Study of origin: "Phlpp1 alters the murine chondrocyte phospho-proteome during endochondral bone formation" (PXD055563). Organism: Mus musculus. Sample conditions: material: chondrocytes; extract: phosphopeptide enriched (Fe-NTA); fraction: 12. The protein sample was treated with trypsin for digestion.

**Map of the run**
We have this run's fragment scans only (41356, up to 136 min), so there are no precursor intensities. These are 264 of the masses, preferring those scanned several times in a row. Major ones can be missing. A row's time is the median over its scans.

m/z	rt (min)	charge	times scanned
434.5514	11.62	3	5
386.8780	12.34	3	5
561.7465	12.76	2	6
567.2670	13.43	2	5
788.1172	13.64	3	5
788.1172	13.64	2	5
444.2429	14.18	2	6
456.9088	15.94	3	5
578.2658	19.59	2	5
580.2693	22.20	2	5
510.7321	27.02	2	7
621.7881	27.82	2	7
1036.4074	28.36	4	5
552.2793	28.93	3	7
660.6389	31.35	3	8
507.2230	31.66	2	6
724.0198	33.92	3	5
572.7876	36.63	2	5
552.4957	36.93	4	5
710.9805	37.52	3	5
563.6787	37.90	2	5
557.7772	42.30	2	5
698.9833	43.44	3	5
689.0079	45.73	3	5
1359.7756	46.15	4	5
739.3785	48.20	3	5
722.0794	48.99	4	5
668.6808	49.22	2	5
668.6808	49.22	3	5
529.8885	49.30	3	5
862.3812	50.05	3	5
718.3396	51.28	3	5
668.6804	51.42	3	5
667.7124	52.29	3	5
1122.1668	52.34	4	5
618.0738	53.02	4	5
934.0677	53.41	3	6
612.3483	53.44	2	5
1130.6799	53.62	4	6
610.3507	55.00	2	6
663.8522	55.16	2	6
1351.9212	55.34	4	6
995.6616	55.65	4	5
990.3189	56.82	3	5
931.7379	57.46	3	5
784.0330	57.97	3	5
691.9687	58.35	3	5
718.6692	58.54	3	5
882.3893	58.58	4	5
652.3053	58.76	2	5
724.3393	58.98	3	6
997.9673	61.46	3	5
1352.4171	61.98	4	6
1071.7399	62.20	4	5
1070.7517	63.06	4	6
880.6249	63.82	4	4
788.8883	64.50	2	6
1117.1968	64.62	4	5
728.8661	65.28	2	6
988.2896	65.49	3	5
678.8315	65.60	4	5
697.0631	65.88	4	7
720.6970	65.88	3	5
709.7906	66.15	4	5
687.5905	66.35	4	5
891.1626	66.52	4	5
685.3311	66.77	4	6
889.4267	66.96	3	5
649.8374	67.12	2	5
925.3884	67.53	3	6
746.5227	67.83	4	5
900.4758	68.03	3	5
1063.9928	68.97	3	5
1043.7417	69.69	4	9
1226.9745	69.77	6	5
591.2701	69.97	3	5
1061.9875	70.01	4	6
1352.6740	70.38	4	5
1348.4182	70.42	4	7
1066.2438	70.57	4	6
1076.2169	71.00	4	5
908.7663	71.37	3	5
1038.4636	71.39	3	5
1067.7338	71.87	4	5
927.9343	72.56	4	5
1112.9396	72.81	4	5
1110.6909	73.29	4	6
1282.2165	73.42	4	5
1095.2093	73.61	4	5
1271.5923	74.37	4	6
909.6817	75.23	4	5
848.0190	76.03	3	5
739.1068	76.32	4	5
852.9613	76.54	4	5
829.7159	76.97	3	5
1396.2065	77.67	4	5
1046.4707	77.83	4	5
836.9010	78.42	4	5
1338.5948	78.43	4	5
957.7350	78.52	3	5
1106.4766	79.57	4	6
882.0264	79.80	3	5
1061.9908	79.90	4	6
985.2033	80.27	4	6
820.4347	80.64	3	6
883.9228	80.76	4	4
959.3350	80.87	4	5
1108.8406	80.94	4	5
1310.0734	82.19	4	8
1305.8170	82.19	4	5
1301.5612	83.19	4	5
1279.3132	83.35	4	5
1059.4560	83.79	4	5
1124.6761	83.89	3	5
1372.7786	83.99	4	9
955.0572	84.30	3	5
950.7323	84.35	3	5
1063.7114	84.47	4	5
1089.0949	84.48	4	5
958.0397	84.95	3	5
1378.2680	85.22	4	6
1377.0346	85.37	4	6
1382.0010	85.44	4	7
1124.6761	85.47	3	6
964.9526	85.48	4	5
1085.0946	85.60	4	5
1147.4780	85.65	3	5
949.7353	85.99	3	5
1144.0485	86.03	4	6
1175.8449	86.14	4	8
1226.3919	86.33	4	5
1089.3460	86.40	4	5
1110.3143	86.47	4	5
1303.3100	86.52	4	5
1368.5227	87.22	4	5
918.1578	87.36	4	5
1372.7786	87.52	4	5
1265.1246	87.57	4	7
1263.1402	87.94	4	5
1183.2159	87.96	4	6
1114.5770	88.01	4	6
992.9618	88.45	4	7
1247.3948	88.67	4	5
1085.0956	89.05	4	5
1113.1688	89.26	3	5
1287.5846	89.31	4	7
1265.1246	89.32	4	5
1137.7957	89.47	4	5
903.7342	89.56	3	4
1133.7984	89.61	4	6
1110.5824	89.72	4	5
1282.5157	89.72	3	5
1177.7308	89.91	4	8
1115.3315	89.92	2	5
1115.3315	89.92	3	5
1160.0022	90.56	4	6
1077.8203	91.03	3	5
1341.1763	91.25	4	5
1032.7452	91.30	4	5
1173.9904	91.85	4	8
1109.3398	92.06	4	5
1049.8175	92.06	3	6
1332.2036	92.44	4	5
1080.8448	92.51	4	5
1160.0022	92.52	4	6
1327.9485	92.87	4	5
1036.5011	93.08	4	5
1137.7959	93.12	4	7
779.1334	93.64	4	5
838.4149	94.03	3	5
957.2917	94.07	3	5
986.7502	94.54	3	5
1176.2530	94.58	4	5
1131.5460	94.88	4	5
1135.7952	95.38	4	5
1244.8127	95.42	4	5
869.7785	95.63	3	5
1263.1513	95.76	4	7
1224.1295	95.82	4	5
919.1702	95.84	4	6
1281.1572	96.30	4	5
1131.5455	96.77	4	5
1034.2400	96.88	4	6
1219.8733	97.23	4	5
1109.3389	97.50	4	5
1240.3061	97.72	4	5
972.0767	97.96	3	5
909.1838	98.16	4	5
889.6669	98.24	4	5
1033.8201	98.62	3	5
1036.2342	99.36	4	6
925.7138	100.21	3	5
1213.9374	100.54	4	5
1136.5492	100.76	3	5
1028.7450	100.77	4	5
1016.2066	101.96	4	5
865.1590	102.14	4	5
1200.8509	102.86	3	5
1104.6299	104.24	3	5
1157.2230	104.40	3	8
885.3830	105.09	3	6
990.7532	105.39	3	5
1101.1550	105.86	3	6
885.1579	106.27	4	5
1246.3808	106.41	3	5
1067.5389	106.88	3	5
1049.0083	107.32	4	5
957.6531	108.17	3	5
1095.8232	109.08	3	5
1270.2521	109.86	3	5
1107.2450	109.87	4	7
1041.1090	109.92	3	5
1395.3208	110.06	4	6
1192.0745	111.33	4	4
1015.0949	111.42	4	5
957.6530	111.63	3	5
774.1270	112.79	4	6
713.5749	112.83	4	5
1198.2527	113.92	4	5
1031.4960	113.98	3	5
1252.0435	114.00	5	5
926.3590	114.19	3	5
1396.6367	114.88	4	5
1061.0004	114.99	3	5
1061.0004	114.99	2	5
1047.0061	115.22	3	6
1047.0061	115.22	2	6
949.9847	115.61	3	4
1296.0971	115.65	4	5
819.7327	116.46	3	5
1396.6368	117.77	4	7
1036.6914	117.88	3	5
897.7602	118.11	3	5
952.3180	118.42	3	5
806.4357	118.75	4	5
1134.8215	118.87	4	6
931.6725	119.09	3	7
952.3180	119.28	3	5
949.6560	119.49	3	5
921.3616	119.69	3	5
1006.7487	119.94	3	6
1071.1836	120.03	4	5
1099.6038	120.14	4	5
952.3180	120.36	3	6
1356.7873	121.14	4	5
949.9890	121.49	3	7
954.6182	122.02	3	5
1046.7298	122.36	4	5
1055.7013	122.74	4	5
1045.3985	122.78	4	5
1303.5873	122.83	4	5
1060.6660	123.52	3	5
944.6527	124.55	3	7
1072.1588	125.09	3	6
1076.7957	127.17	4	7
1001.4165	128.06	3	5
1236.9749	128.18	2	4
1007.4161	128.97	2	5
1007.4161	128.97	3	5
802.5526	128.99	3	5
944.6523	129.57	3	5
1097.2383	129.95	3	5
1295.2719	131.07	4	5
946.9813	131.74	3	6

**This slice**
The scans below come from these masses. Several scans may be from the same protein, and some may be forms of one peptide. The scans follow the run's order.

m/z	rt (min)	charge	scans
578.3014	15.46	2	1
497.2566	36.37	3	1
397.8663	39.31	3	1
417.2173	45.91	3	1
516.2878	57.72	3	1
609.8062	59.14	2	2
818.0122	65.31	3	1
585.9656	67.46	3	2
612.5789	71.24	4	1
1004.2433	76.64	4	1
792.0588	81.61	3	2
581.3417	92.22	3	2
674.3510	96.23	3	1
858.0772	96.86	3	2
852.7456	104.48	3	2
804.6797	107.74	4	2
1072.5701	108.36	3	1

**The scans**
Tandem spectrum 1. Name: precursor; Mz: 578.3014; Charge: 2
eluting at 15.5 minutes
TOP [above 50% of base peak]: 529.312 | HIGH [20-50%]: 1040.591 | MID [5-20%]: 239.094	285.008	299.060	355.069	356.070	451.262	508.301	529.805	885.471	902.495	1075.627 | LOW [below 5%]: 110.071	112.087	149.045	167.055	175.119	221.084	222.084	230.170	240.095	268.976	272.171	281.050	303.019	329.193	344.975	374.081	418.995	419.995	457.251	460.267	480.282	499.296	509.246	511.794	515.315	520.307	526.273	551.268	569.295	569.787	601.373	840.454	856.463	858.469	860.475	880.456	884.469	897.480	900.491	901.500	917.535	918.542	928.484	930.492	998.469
Likeliest peptide: [+304.2071]-ARS[+79.9663]QGPR
How sure: near certain
Source protein: Centrosomal protein of 170 kDa protein B (Cep170b, Q80U49)
Peak annotations:
112.087: imm(R-NH3)
175.119: y1
272.171: y2
329.193: y3
457.251: y4
526.273: y5-H3PO4
529.312: prec-H3PO4^2+
569.295: prec-H2O^2+
569.787: prec-NH3^2+
601.373: b3-H3PO4

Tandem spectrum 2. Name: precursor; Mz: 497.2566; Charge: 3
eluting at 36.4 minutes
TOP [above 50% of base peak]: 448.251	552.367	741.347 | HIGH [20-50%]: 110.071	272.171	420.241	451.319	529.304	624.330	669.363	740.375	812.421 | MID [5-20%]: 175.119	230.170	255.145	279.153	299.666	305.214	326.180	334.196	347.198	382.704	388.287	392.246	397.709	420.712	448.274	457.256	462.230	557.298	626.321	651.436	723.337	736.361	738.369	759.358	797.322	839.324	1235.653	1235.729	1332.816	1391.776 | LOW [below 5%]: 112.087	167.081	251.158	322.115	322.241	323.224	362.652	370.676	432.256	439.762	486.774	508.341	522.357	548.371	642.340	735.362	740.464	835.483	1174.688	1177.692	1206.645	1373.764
Likeliest peptide: [+304.2071]-DHS[+79.9663]DVTK[+304.2071]
How sure: near certain
Source protein: Cyclin-L1 (Ccnl1, Q52KE7)
Peak annotations:
110.071: imm(H)
279.153: b2^2+
305.214: cleaved tag
362.652: b3^2+
392.246: a1
420.241: b1
420.712: b5-H3PO4^2+
451.319: y1
486.774: y6-H3PO4^2+
529.304: a2
552.367: y2
557.298: b2
626.321: b3-H3PO4
651.436: y3
741.347: b4-H3PO4
835.483: y5-H3PO4
839.324: b4

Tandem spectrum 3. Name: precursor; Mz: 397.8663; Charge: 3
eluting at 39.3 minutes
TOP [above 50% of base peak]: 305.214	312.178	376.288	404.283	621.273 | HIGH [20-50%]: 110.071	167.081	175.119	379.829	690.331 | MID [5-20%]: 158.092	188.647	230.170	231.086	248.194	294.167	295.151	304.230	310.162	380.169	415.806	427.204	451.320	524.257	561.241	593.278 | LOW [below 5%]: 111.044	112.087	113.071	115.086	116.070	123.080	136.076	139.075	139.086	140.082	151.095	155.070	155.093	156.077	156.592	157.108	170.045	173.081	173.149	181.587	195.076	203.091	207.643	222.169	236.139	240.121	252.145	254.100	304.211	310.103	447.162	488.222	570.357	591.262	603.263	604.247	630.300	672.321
Likeliest peptide: [+304.2071]-VPS[+79.9663]PDHR
How sure: near certain
Source protein: Pre-mRNA-splicing factor 38A (Prpf38a, Q4FK66)
Peak annotations:
110.071: imm(H)
112.087: imm(R-NH3)
156.592: y2^2+
157.108: y1-H2O
158.092: y1-NH3
175.119: y1
294.167: y2-H2O
295.151: y2-NH3
305.214: cleaved tag
312.178: y2
376.288: a1
404.283: b1
427.204: y3
524.257: y4
570.357: b3-H3PO4
593.278: y5-H3PO4
690.331: y6-H3PO4

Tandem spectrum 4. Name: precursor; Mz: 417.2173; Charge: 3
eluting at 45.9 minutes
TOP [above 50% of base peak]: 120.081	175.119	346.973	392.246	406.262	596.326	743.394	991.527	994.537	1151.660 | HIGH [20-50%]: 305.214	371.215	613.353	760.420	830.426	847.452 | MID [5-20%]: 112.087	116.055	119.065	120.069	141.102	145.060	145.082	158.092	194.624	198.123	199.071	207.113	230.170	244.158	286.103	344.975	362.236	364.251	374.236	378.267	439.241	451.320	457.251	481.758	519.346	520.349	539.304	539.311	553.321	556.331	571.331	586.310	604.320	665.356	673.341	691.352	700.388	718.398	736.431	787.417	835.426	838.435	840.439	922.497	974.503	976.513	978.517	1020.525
Likeliest peptide: [+304.2071]-SFGS[+79.9663]VGRR
How sure: near certain
Source protein: Centrosomal protein of 170 kDa protein B (Cep170b, Q80U49)
Peak annotations:
112.087: imm(R-NH3)
120.081: imm(F)
158.092: y1-NH3
175.119: y1
194.624: y3^2+
244.158: y4^2+
305.214: cleaved tag
364.251: a1
371.215: y3-NH3
392.246: b1
539.311: b2
556.331: y5-H3PO4
613.353: y6-H3PO4
665.356: b4-H3PO4
760.420: y7-H3PO4

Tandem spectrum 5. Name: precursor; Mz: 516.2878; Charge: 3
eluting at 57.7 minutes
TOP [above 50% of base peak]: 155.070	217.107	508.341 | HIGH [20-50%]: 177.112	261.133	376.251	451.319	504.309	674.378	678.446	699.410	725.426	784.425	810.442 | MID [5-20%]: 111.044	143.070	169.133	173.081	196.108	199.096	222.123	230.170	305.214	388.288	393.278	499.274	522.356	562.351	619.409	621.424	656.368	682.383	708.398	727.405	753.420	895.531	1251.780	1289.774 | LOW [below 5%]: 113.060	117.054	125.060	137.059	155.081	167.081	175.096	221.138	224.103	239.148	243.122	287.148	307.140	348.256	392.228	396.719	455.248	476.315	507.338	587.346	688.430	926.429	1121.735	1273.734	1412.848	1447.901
Likeliest peptide: [+304.2071]-AQTS[+79.9663]PGLGK[+304.2071]
How sure: likely
Also possible: [+304.2071]-AQT[+79.9663]SPGLGK[+304.2071], long shot
Source protein: Thioredoxin reductase 3 (Txnrd3, Q99MD6)
Peak annotations (first sequence):
305.214: cleaved tag
348.256: a1
376.251: b1
451.319: y1
476.315: a2
504.309: b2
508.341: y2
587.346: b3-H2O
621.424: y3
674.378: b4-H3PO4
678.446: y4
926.429: b6

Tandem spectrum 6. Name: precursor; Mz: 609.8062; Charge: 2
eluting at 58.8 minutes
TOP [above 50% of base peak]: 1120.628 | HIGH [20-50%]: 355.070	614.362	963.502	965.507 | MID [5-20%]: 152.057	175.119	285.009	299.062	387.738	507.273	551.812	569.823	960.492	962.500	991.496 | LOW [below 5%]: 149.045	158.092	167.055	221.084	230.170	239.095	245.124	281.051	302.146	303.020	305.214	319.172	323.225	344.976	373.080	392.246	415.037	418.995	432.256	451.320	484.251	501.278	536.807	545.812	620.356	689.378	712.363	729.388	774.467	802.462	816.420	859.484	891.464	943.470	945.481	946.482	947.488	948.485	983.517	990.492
Likeliest peptide: [+304.2071]-SDLS[+79.9663]LGSR
How sure: near certain
Source protein: Sorting nexin-18 (Snx18, Q91ZR2)
Peak annotations:
158.092: y1-NH3
175.119: y1
245.124: y2-NH3
302.146: y3-NH3
305.214: cleaved tag
319.172: y3
392.246: b1
432.256: y4
501.278: y5-H3PO4
507.273: b2
614.362: y6-H3PO4
620.356: b3
689.378: b4-H3PO4
729.388: y7-H3PO4
802.462: b5-H3PO4
859.484: b6-H3PO4

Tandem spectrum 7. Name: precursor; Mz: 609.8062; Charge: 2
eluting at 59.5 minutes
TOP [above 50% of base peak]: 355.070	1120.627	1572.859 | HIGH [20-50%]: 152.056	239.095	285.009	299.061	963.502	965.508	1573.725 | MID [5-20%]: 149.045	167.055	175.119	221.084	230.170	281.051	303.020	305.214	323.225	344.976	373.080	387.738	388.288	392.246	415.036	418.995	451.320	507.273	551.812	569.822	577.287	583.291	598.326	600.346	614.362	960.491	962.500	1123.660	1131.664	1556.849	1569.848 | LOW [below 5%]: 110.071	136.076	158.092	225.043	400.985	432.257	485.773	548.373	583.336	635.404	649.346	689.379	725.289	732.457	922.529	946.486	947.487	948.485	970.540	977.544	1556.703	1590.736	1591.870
Same precursor as scan 6. The peaks in common include that scan's b1, b2, y1 and y4.
Likeliest peptide: [+304.2071]-SDLS[+79.9663]LGSR
How sure: very likely
Source protein: Sorting nexin-18 (Snx18, Q91ZR2)
Peak annotations:
158.092: y1-NH3
175.119: y1
305.214: cleaved tag
392.246: b1
432.257: y4
507.273: b2
614.362: y6-H3PO4
689.379: b4-H3PO4

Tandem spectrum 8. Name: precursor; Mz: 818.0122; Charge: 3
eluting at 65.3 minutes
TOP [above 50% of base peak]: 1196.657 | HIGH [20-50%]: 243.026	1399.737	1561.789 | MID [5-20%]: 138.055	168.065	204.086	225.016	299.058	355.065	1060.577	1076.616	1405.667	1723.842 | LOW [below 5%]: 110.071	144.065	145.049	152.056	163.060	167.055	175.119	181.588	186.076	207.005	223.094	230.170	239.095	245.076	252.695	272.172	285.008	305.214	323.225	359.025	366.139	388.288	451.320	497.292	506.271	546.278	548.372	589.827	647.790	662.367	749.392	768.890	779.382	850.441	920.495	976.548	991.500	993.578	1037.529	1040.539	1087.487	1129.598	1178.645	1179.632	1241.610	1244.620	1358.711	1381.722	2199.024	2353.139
Likeliest peptide: [+304.2071]-LEDSEREET[+79.9663]DS[+79.9663]EPQAPR
How sure: likely
Also possible: [+304.2071]-LEDS[+79.9663]EREETDS[+79.9663]EPQAPR, long shot; [+304.2071]-LEDS[+79.9663]EREET[+79.9663]DSEPQAPR, long shot
Source protein: Battenin (Cln3, Q61124)
Peak annotations (first sequence):
175.119: y1
272.172: y2
305.214: cleaved tag
662.367: b3
749.392: b4

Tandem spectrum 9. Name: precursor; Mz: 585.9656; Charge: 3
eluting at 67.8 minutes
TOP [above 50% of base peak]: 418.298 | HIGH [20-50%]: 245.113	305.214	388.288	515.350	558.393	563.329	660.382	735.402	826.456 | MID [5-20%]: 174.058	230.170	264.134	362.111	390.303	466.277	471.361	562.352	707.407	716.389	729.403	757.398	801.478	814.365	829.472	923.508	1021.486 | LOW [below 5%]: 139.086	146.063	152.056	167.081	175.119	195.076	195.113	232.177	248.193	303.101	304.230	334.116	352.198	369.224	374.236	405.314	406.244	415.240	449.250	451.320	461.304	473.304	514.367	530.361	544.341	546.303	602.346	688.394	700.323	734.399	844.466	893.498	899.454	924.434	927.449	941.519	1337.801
Likeliest peptide: [+42.0106]-MEK[+304.2071]PPS[+79.9663]PPPPPR
How sure: near certain
Source protein: Thioredoxin reductase 3 (Txnrd3, Q99MD6)
Peak annotations:
146.063: a1
174.058: b1
175.119: y1
303.101: b2
305.214: cleaved tag
352.198: y3-NH3
362.111: int(PPS[+79.9663])
369.224: y3
449.250: y4-NH3
466.277: y4
546.303: y5-NH3
563.329: y5
660.382: y6
707.407: a3
729.403: y7-H3PO4
735.402: b3
826.456: y8-H3PO4
923.508: y9-H3PO4
924.434: y8
1021.486: y9

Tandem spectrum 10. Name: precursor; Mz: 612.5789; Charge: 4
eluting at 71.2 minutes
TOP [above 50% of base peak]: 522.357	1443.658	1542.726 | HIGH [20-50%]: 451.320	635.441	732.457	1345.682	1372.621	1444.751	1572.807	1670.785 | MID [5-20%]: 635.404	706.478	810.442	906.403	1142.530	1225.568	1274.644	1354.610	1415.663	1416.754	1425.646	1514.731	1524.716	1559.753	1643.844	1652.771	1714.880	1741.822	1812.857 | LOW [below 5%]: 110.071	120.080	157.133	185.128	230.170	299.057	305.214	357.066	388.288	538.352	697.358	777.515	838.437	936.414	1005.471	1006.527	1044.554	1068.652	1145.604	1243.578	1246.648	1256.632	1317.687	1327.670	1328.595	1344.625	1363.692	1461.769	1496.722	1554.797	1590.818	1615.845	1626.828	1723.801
Likeliest peptide: [+304.2071]-YRS[+79.9663]DVHTEAVQAALAK[+304.2071]
How sure: likely
Also possible: [+304.2071]-Y[+79.9663]RSDVHTEAVQAALAK[+304.2071], long shot
Source protein: Disco interacting protein 2 homolog C (Dip2c, E9PWR4)
Peak annotations (first sequence):
110.071: imm(H)
157.133: int(AL-CO)
185.128: int(AL)
305.214: cleaved tag
451.320: y1
522.357: y2
635.441: y3
706.478: y4
777.515: y5
906.403: b4
1005.471: b5
1044.554: b6-H3PO4
1142.530: b6
1145.604: b7-H3PO4
1225.568: b7-H2O
1243.578: b7
1274.644: b8-H3PO4
1344.625: a8
1345.682: b9-H3PO4
1354.610: b8-H2O
1372.621: b8
1415.663: a9
1425.646: b9-H2O
1443.658: b9
1444.751: b10-H3PO4
1514.731: a10
1524.716: b10-H2O
1542.726: b10
1572.807: b11-H3PO4
1643.844: b12-H3PO4
1652.771: b11-H2O
1670.785: b11
1714.880: b13-H3PO4
1723.801: b12-H2O
1741.822: b12
1812.857: b13

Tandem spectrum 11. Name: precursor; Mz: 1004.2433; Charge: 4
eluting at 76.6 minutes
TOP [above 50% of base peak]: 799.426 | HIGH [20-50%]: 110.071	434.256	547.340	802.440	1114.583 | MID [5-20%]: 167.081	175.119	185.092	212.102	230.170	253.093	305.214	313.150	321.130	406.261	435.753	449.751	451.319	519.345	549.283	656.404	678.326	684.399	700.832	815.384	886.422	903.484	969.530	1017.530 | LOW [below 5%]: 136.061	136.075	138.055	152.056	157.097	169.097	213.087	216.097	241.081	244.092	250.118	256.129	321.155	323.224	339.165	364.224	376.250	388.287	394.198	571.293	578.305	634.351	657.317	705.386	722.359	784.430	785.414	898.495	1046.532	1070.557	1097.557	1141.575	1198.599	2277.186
Likeliest peptide: [+304.2071]-EIHDVAGDGDSLGS[+79.9663]PGPTRSPSLGNVPNTPASTISAR
How sure: likely
Also possible: [+304.2071]-EIHDVAGDGDSLGSPGPTRS[+79.9663]PSLGNVPNTPASTISAR, long shot
Source protein: Centrosomal protein of 170 kDa protein B (Cep170b, Q80U49)
Peak annotations (first sequence):
110.071: imm(H)
157.097: int(SP-CO)
167.081: int(SP-H2O)
169.097: int(PA)
175.119: y1
185.092: int(SP)
212.102: int(PN)
216.097: int(NT)
244.092: int(AGD)
253.093: int(HD)
256.129: int(GPT)
305.214: cleaved tag
313.150: int(PNT)
406.261: a1
434.256: b1
449.751: b5^2+
519.345: a2
547.340: b2
549.283: y11-NH3^2+
571.293: b8^2+
634.351: y6
656.404: a3
657.317: b10^2+
684.399: b3
700.832: b11^2+
705.386: y7
784.430: y8-H2O
785.414: y8-NH3
799.426: b4
802.440: y8
898.495: b5
903.484: y9
969.530: b6
1017.530: y10
1097.557: y11-NH3
1114.583: y11
1141.575: b8
1198.599: b9
2277.186: y23

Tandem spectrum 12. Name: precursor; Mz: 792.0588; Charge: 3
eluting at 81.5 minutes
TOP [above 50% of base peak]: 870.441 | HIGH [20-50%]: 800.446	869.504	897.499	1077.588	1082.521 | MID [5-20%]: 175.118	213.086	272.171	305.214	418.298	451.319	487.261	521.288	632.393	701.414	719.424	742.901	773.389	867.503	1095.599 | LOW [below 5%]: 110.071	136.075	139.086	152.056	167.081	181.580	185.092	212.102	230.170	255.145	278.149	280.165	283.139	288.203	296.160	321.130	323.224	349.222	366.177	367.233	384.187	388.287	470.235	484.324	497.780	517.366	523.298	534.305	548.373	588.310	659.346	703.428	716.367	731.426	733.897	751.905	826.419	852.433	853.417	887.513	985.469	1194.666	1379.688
Likeliest peptide: [+304.2071]-ESPLS[+79.9663]PPTVPDPGGATPGSAR
How sure: near certain
Source protein: Centrosomal protein of 170 kDa protein B (Cep170b, Q80U49)
Peak annotations:
167.081: int(SP-H2O)
175.118: y1
185.092: int(SP)
212.102: int(PGG)
213.086: int(PD)
278.149: int(PPT-H2O)
283.139: int(PGGA)
296.160: int(PPT)
305.214: cleaved tag
384.187: int(PGGAT)
470.235: y5-NH3
487.261: y5
521.288: b2
588.310: y6
659.346: y7
703.428: a4
716.367: y8
731.426: b4
773.389: y9
800.446: b5-H3PO4
852.433: y10-H2O
853.417: y10-NH3
870.441: y10
897.499: b6-H3PO4
985.469: y11
1082.521: y12
1095.599: b8-H3PO4
1194.666: b9-H3PO4
1379.688: y15

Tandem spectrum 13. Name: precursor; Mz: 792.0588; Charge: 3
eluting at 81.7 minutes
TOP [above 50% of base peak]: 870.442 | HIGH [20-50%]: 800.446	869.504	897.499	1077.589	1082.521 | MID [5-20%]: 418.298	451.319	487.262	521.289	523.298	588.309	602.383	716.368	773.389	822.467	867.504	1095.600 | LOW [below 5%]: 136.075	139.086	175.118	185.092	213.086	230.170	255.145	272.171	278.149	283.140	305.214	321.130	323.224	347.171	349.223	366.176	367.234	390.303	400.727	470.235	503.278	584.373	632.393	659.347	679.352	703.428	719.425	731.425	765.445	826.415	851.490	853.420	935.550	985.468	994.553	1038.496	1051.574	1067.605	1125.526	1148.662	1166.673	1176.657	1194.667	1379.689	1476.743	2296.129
Same precursor as scan 12 and at about the same time. Recurring here: scan 12's y6, y7, y8, y9, y10, y11, y12 and y15.
Likeliest peptide: [+304.2071]-ESPLS[+79.9663]PPTVPDPGGATPGSAR
How sure: near certain
Source protein: Centrosomal protein of 170 kDa protein B (Cep170b, Q80U49)
Peak annotations:
175.118: y1
185.092: int(SP)
213.086: int(PD)
283.140: int(PGGA)
305.214: cleaved tag
470.235: y5-NH3
487.262: y5
503.278: b2-H2O
521.289: b2
588.309: y6
659.347: y7
703.428: a4
716.368: y8
731.425: b4
773.389: y9
800.446: b5-H3PO4
853.420: y10-NH3
870.442: y10
897.499: b6-H3PO4
985.468: y11
994.553: b7-H3PO4
1082.521: y12
1095.600: b8-H3PO4
1194.667: b9-H3PO4
1379.689: y15
1476.743: y16

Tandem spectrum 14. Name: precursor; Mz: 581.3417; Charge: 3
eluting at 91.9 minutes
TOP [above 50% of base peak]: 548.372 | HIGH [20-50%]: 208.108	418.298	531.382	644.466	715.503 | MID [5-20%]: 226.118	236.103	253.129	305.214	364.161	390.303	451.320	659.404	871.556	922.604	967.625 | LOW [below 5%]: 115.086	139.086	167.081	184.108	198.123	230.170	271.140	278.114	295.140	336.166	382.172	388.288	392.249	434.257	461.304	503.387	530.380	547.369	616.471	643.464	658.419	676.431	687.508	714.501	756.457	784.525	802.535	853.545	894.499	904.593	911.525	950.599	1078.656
Likeliest peptide: [+304.2071]-LILASS[+79.9663]PQPK[+304.2071]
How sure: near certain
Source protein: Protein FAM193A (Fam193a, Q8CGI1)
Peak annotations:
198.123: int(PQ-CO)
226.118: int(PQ)
305.214: cleaved tag
390.303: a1
418.298: b1
451.320: y1
503.387: a2
531.382: b2
548.372: y2
616.471: a3
644.466: b3
658.419: y3-H2O
659.404: y3-NH3
676.431: y3
687.508: a4
715.503: b4
756.457: y4-NH3
784.525: b5-H2O
802.535: b5
871.556: b6-H3PO4

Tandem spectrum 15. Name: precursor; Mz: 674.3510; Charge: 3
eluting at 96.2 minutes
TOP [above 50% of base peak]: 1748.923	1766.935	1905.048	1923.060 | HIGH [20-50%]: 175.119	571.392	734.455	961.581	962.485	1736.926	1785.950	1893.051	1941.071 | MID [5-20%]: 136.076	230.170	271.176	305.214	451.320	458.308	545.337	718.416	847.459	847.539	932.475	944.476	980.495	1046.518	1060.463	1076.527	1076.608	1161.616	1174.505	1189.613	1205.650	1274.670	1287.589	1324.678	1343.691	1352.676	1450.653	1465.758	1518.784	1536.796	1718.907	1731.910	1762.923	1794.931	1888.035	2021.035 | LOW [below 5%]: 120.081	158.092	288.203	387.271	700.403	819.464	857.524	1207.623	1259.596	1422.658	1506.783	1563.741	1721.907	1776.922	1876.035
Likeliest peptide: [+304.2071]-RTSS[+79.9663]EDNLYLAVLR
How sure: very likely
Also possible: [+304.2071]-RTS[+79.9663]SEDNLYLAVLR, long shot
Source protein: Isoform PLEC-1A of Plectin (Plec, Q9QXS1-3)
Peak annotations (first sequence):
136.076: imm(Y)
158.092: y1-NH3
175.119: y1
271.176: y2-NH3
288.203: y2
305.214: cleaved tag
387.271: y3
458.308: y4
545.337: b2-NH3
571.392: y5
718.416: b4-H3PO4
734.455: y6
847.459: b5-H3PO4
847.539: y7
961.581: y8
962.485: b6-H3PO4
1060.463: b6
1076.527: b7-H3PO4
1076.608: y9
1174.505: b7
1189.613: b8-H3PO4
1205.650: y10
1259.596: a8
1274.670: y11-H3PO4
1287.589: b8
1352.676: b9-H3PO4
1422.658: a9
1450.653: b9
1465.758: b10-H3PO4
1536.796: b11-H3PO4
1563.741: b10
2021.035: prec

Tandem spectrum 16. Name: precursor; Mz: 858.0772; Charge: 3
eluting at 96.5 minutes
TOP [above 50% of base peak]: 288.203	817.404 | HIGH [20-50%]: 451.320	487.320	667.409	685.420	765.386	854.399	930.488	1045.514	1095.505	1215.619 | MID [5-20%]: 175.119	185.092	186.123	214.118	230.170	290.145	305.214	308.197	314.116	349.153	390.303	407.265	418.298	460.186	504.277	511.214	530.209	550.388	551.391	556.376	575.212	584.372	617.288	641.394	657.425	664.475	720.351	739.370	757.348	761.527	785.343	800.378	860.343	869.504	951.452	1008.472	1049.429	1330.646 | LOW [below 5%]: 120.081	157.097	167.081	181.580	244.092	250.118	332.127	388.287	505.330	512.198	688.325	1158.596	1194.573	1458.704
Likeliest peptide: [+304.2071]-LS[+79.9663]PTPSM[+15.9949]QDGLDLPSETDLR
How sure: likely
Also possible: [+304.2071]-LSPT[+79.9663]PSM[+15.9949]QDGLDLPSETDLR, long shot
Source protein: Cyclin-L1 (Ccnl1, Q52KE7)
Peak annotations (first sequence):
157.097: int(PS-CO)
167.081: int(PS-H2O)
175.119: y1
185.092: int(PS)
244.092: int(QD)
288.203: y2
305.214: cleaved tag
314.116: int(PSM[+15.9949]-H2O)
332.127: int(PSM[+15.9949])
390.303: a1
418.298: b1
460.186: int(PSM[+15.9949]Q)
487.320: b2-H3PO4
504.277: y4
530.209: int(PSETD)
575.212: int(PSM[+15.9949]QD)
584.372: b3-H3PO4
685.420: b4-H3PO4
720.351: y6
765.386: b4-H2O
800.378: y7-NH3
817.404: y7
869.504: b6-H3PO4
930.488: y8
1045.514: y9
1158.596: y10
1215.619: y11
1330.646: y12
1458.704: y13

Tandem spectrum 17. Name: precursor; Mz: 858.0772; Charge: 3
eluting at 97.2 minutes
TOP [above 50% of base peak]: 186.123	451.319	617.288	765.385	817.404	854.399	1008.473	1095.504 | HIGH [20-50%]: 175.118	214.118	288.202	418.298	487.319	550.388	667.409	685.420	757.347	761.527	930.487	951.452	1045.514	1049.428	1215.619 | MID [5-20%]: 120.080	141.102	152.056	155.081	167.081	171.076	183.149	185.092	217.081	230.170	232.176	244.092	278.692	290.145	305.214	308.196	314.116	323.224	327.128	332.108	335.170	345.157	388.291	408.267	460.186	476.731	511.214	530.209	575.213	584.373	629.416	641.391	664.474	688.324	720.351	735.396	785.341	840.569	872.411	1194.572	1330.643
Likeliest peptide: [+304.2071]-LS[+79.9663]PTPSM[+15.9949]QDGLDLPSETDLR
How sure: near certain
Source protein: Cyclin-L1 (Ccnl1, Q52KE7)
Peak annotations:
175.118: y1
288.202: y2
305.214: cleaved tag
418.298: b1
460.186: int(PSM[+15.9949]Q)
487.319: b2-H3PO4
530.209: int(PSETD)
575.213: int(PSM[+15.9949]QD)
584.373: b3-H3PO4
685.420: b4-H3PO4
720.351: y6
765.385: b4-H2O
817.404: y7
930.487: y8
1045.514: y9
1215.619: y11
1330.643: y12

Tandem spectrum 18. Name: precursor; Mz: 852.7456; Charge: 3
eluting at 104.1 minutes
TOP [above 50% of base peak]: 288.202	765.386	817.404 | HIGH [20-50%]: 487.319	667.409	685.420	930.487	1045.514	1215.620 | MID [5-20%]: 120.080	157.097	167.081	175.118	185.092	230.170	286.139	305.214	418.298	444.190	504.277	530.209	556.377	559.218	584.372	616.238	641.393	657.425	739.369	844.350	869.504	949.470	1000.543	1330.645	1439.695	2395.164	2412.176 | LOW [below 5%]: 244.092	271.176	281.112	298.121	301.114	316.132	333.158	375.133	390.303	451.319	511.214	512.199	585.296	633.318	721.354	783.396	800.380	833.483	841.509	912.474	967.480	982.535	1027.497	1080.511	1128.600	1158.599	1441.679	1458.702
Compared with scan 17, this peptide measures about 15.99 Da lighter. Recurring here: that scan's b1, y1, y2, y7, y8, y9, y11 and y12.
Likeliest peptide: [+304.2071]-LS[+79.9663]PTPSMQDGLDLPSETDLR
How sure: near certain
Source protein: Cyclin-L1 (Ccnl1, Q52KE7)
Peak annotations:
157.097: int(PS-CO)
167.081: int(PS-H2O)
175.118: y1
185.092: int(PS)
244.092: int(QD)
271.176: y2-NH3
286.139: int(TPS)
288.202: y2
298.121: int(PSM-H2O)
301.114: int(QDG)
305.214: cleaved tag
316.132: int(PSM)
375.133: int(MQD)
390.303: a1
418.298: b1
444.190: int(PSMQ)
487.319: b2-H3PO4
504.277: y4
530.209: int(PSETD)
559.218: int(PSMQD)
584.372: b3-H3PO4
585.296: b2
616.238: int(PSMQDG)
633.318: y5
685.420: b4-H3PO4
765.386: b4-H2O
783.396: b4
800.380: y7-NH3
817.404: y7
869.504: b6-H3PO4
912.474: y8-H2O
930.487: y8
949.470: b6-H2O
967.480: b6
1000.543: b7-H3PO4
1027.497: y9-H2O
1045.514: y9
1080.511: b7-H2O
1128.600: b8-H3PO4
1158.599: y10
1215.620: y11
1330.645: y12
1441.679: y13-NH3
1458.702: y13

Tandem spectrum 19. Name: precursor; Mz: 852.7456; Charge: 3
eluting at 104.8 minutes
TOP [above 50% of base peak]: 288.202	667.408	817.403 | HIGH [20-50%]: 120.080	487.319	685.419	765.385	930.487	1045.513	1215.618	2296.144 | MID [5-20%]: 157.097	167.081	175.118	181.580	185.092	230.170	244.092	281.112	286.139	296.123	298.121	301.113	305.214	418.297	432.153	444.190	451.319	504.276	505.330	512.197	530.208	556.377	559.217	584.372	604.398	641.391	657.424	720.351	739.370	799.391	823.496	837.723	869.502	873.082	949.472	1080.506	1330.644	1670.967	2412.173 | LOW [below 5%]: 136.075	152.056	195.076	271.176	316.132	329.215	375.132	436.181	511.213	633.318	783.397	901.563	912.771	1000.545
The same precursor as scan 18. Shared peaks include scan 18's y2, y4, y5, y7, y8, y9, y11 and y12.
Likeliest peptide: [+304.2071]-LS[+79.9663]PTPSMQDGLDLPSETDLR
How sure: very likely
Also possible: [+304.2071]-LSPT[+79.9663]PSMQDGLDLPSETDLR, long shot
Source protein: Cyclin-L1 (Ccnl1, Q52KE7)
Peak annotations (first sequence):
157.097: int(PS-CO)
167.081: int(PS-H2O)
175.118: y1
185.092: int(PS)
244.092: int(QD)
271.176: y2-NH3
286.139: int(TPS)
288.202: y2
298.121: int(PSM-H2O)
301.113: int(QDG)
305.214: cleaved tag
316.132: int(PSM)
375.132: int(MQD)
418.297: b1
432.153: int(MQDG)
444.190: int(PSMQ)
487.319: b2-H3PO4
504.276: y4
530.208: int(PSETD)
559.217: int(PSMQD)
584.372: b3-H3PO4
633.318: y5
685.419: b4-H3PO4
720.351: y6
765.385: b4-H2O
783.397: b4
799.391: y7-H2O
817.403: y7
869.502: b6-H3PO4
930.487: y8
949.472: b6-H2O
1000.545: b7-H3PO4
1045.513: y9
1080.506: b7-H2O
1215.618: y11
1330.644: y12

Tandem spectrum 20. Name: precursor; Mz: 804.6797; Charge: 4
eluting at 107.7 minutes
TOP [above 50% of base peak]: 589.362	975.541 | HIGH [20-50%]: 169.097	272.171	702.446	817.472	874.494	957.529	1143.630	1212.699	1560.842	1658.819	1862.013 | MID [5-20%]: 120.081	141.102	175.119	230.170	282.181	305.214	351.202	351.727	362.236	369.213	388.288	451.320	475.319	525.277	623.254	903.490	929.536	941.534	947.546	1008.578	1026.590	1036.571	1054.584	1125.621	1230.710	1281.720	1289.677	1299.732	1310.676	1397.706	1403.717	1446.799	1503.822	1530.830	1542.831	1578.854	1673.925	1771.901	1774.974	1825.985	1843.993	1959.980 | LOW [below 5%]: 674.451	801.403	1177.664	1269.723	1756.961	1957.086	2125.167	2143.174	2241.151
Likeliest peptide: [+304.2071]-GLNLDGTPALSTLGGFSPASK[+304.2071]PSS[+79.9663]PR
How sure: very likely
Also possible: [+304.2071]-GLNLDGTPALSTLGGFSPASK[+304.2071]PS[+79.9663]SPR, long shot
Source protein: Cyclin-L1 (Ccnl1, Q52KE7)
Peak annotations (first sequence):
120.081: imm(F)
141.102: int(PA-CO)
169.097: int(PA)
175.119: y1
272.171: y2
282.181: int(PAL)
305.214: cleaved tag
362.236: b1
369.213: int(PALS)
475.319: b2
525.277: y5-H3PO4
589.362: b3
623.254: y5
674.451: a4
702.446: b4
801.403: y12^2+
817.472: b5
874.494: b6
947.546: a7
957.529: b7-H2O
975.541: b7
1054.584: b8-H2O
1125.621: b9-H2O
1143.630: b9
1212.699: y9-H3PO4
1299.732: y10-H3PO4
1310.676: y9
1397.706: y10
1446.799: y11-H3PO4
1503.822: y12-H3PO4
1560.842: y13-H3PO4
1658.819: y13
1673.925: y14-H3PO4
1771.901: y14
1774.974: y15-H3PO4
1862.013: y16-H3PO4
1959.980: y16
2241.151: y19

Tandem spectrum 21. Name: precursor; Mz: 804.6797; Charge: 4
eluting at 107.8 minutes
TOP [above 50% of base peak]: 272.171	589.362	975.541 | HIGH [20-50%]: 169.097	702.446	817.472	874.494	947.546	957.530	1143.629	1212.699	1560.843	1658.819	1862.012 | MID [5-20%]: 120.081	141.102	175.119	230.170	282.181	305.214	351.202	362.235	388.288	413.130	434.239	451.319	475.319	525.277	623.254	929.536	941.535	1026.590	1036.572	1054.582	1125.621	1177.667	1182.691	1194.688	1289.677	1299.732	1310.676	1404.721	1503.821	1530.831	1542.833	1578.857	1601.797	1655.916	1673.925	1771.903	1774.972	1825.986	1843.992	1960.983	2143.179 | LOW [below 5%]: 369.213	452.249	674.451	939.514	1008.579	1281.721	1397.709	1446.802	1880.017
Same precursor as scan 20 and at about the same time. Recurring here: scan 20's b9, y1, y2, y5, y9, y10, y13 and y14.
Likeliest peptide: [+304.2071]-GLNLDGTPALSTLGGFSPASK[+304.2071]PSS[+79.9663]PR
How sure: very likely
Also possible: [+304.2071]-GLNLDGTPALSTLGGFSPASK[+304.2071]PS[+79.9663]SPR, long shot
Source protein: Cyclin-L1 (Ccnl1, Q52KE7)
Peak annotations (first sequence):
120.081: imm(F)
141.102: int(PA-CO)
169.097: int(PA)
175.119: y1
272.171: y2
282.181: int(PAL)
305.214: cleaved tag
362.235: b1
369.213: int(PALS)
475.319: b2
525.277: y5-H3PO4
589.362: b3
623.254: y5
674.451: a4
702.446: b4
817.472: b5
874.494: b6
947.546: a7
957.530: b7-H2O
975.541: b7
1054.582: b8-H2O
1125.621: b9-H2O
1143.629: b9
1212.699: y9-H3PO4
1299.732: y10-H3PO4
1310.676: y9
1397.709: y10
1446.802: y11-H3PO4
1503.821: y12-H3PO4
1560.843: y13-H3PO4
1601.797: y12
1658.819: y13
1673.925: y14-H3PO4
1771.903: y14
1774.972: y15-H3PO4
1862.012: y16-H3PO4
2143.179: y19-H3PO4

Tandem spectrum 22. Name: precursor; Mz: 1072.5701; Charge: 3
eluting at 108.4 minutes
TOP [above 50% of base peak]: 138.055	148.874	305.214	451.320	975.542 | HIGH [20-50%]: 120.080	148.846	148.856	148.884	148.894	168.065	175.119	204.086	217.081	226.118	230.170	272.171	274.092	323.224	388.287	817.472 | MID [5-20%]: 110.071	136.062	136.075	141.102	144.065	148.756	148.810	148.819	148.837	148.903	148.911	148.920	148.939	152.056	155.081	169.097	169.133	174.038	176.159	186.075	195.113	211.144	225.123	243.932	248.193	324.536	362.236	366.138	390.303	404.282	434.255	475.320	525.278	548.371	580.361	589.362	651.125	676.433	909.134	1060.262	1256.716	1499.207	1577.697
The same neutral mass as scan 20, in a different charge state. The peaks in common include that scan's b1, b2, b3, b5, b7, y1 and y2.
Likeliest peptide: [+304.2071]-GLNLDGTPALSTLGGFSPASK[+304.2071]PSS[+79.9663]PR
How sure: likely
Also possible: [+304.2071]-GLNLDGTPALSTLGGFSPASK[+304.2071]PS[+79.9663]SPR, long shot; [+304.2071]-GLNLDGTPALSTLGGFS[+79.9663]PASK[+304.2071]PSSPR, long shot
Source protein: Cyclin-L1 (Ccnl1, Q52KE7)
Peak annotations (first sequence):
120.080: imm(F)
175.119: y1
272.171: y2
305.214: cleaved tag
362.236: b1
475.320: b2
525.278: y5-H3PO4
589.362: b3
817.472: b5
975.542: b7
1256.716: b10

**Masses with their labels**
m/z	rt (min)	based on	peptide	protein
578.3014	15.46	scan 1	[+304.2071]-ARS[+79.9663]QGPR	Cep170b
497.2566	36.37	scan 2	[+304.2071]-DHS[+79.9663]DVTK[+304.2071]	Ccnl1
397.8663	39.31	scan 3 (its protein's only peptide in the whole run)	[+304.2071]-VPS[+79.9663]PDHR	Prpf38a (rests on one peptide)
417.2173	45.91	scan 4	[+304.2071]-SFGS[+79.9663]VGRR	Cep170b
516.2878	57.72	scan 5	[+304.2071]-AQTS[+79.9663]PGLGK[+304.2071] (site uncertain)	Txnrd3
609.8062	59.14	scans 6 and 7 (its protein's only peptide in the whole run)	[+304.2071]-SDLS[+79.9663]LGSR	Snx18 (rests on one peptide)
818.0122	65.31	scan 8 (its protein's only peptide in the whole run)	[+304.2071]-LEDSEREET[+79.9663]DS[+79.9663]EPQAPR (site uncertain)	Cln3 (rests on one peptide)
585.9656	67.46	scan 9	[+42.0106]-MEK[+304.2071]PPS[+79.9663]PPPPPR	Txnrd3
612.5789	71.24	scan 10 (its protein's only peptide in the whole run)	[+304.2071]-YRS[+79.9663]DVHTEAVQAALAK[+304.2071] (site uncertain)	Dip2c (rests on one peptide)
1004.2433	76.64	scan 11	[+304.2071]-EIHDVAGDGDSLGS[+79.9663]PGPTRSPSLGNVPNTPASTISAR (site uncertain)	Cep170b
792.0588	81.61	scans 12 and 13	[+304.2071]-ESPLS[+79.9663]PPTVPDPGGATPGSAR	Cep170b
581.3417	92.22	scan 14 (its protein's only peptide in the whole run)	[+304.2071]-LILASS[+79.9663]PQPK[+304.2071]	Fam193a (rests on one peptide)
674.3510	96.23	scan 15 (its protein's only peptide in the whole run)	[+304.2071]-RTSS[+79.9663]EDNLYLAVLR (site uncertain)	Plec (rests on one peptide)
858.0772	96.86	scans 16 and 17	[+304.2071]-LS[+79.9663]PTPSM[+15.9949]QDGLDLPSETDLR	Ccnl1
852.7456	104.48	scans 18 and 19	[+304.2071]-LS[+79.9663]PTPSMQDGLDLPSETDLR	Ccnl1
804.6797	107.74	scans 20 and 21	[+304.2071]-GLNLDGTPALSTLGGFSPASK[+304.2071]PSS[+79.9663]PR (site uncertain)	Ccnl1
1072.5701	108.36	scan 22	[+304.2071]-GLNLDGTPALSTLGGFSPASK[+304.2071]PSS[+79.9663]PR (site uncertain)	Ccnl1

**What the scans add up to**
- Scans 1, 4, 11, 12 and 13: 4 peptides of Centrosomal protein of 170 kDa protein B (Cep170b, Q80U49). These scans cover residues 487-494, 977-997, 1281-1287 and 1328-1364 of its 1574 residues.
- Scans 2, 16, 17, 18, 19, 20, 21 and 22: 3 peptides of Cyclin-L1 (Ccnl1, Q52KE7). These scans cover residues 70-89, 325-350 and 486-492 of its 532 residues.
- Scans 5 and 9: 2 peptides of Thioredoxin reductase 3 (Txnrd3, Q99MD6). These scans cover residues 1-21 of its 652 residues.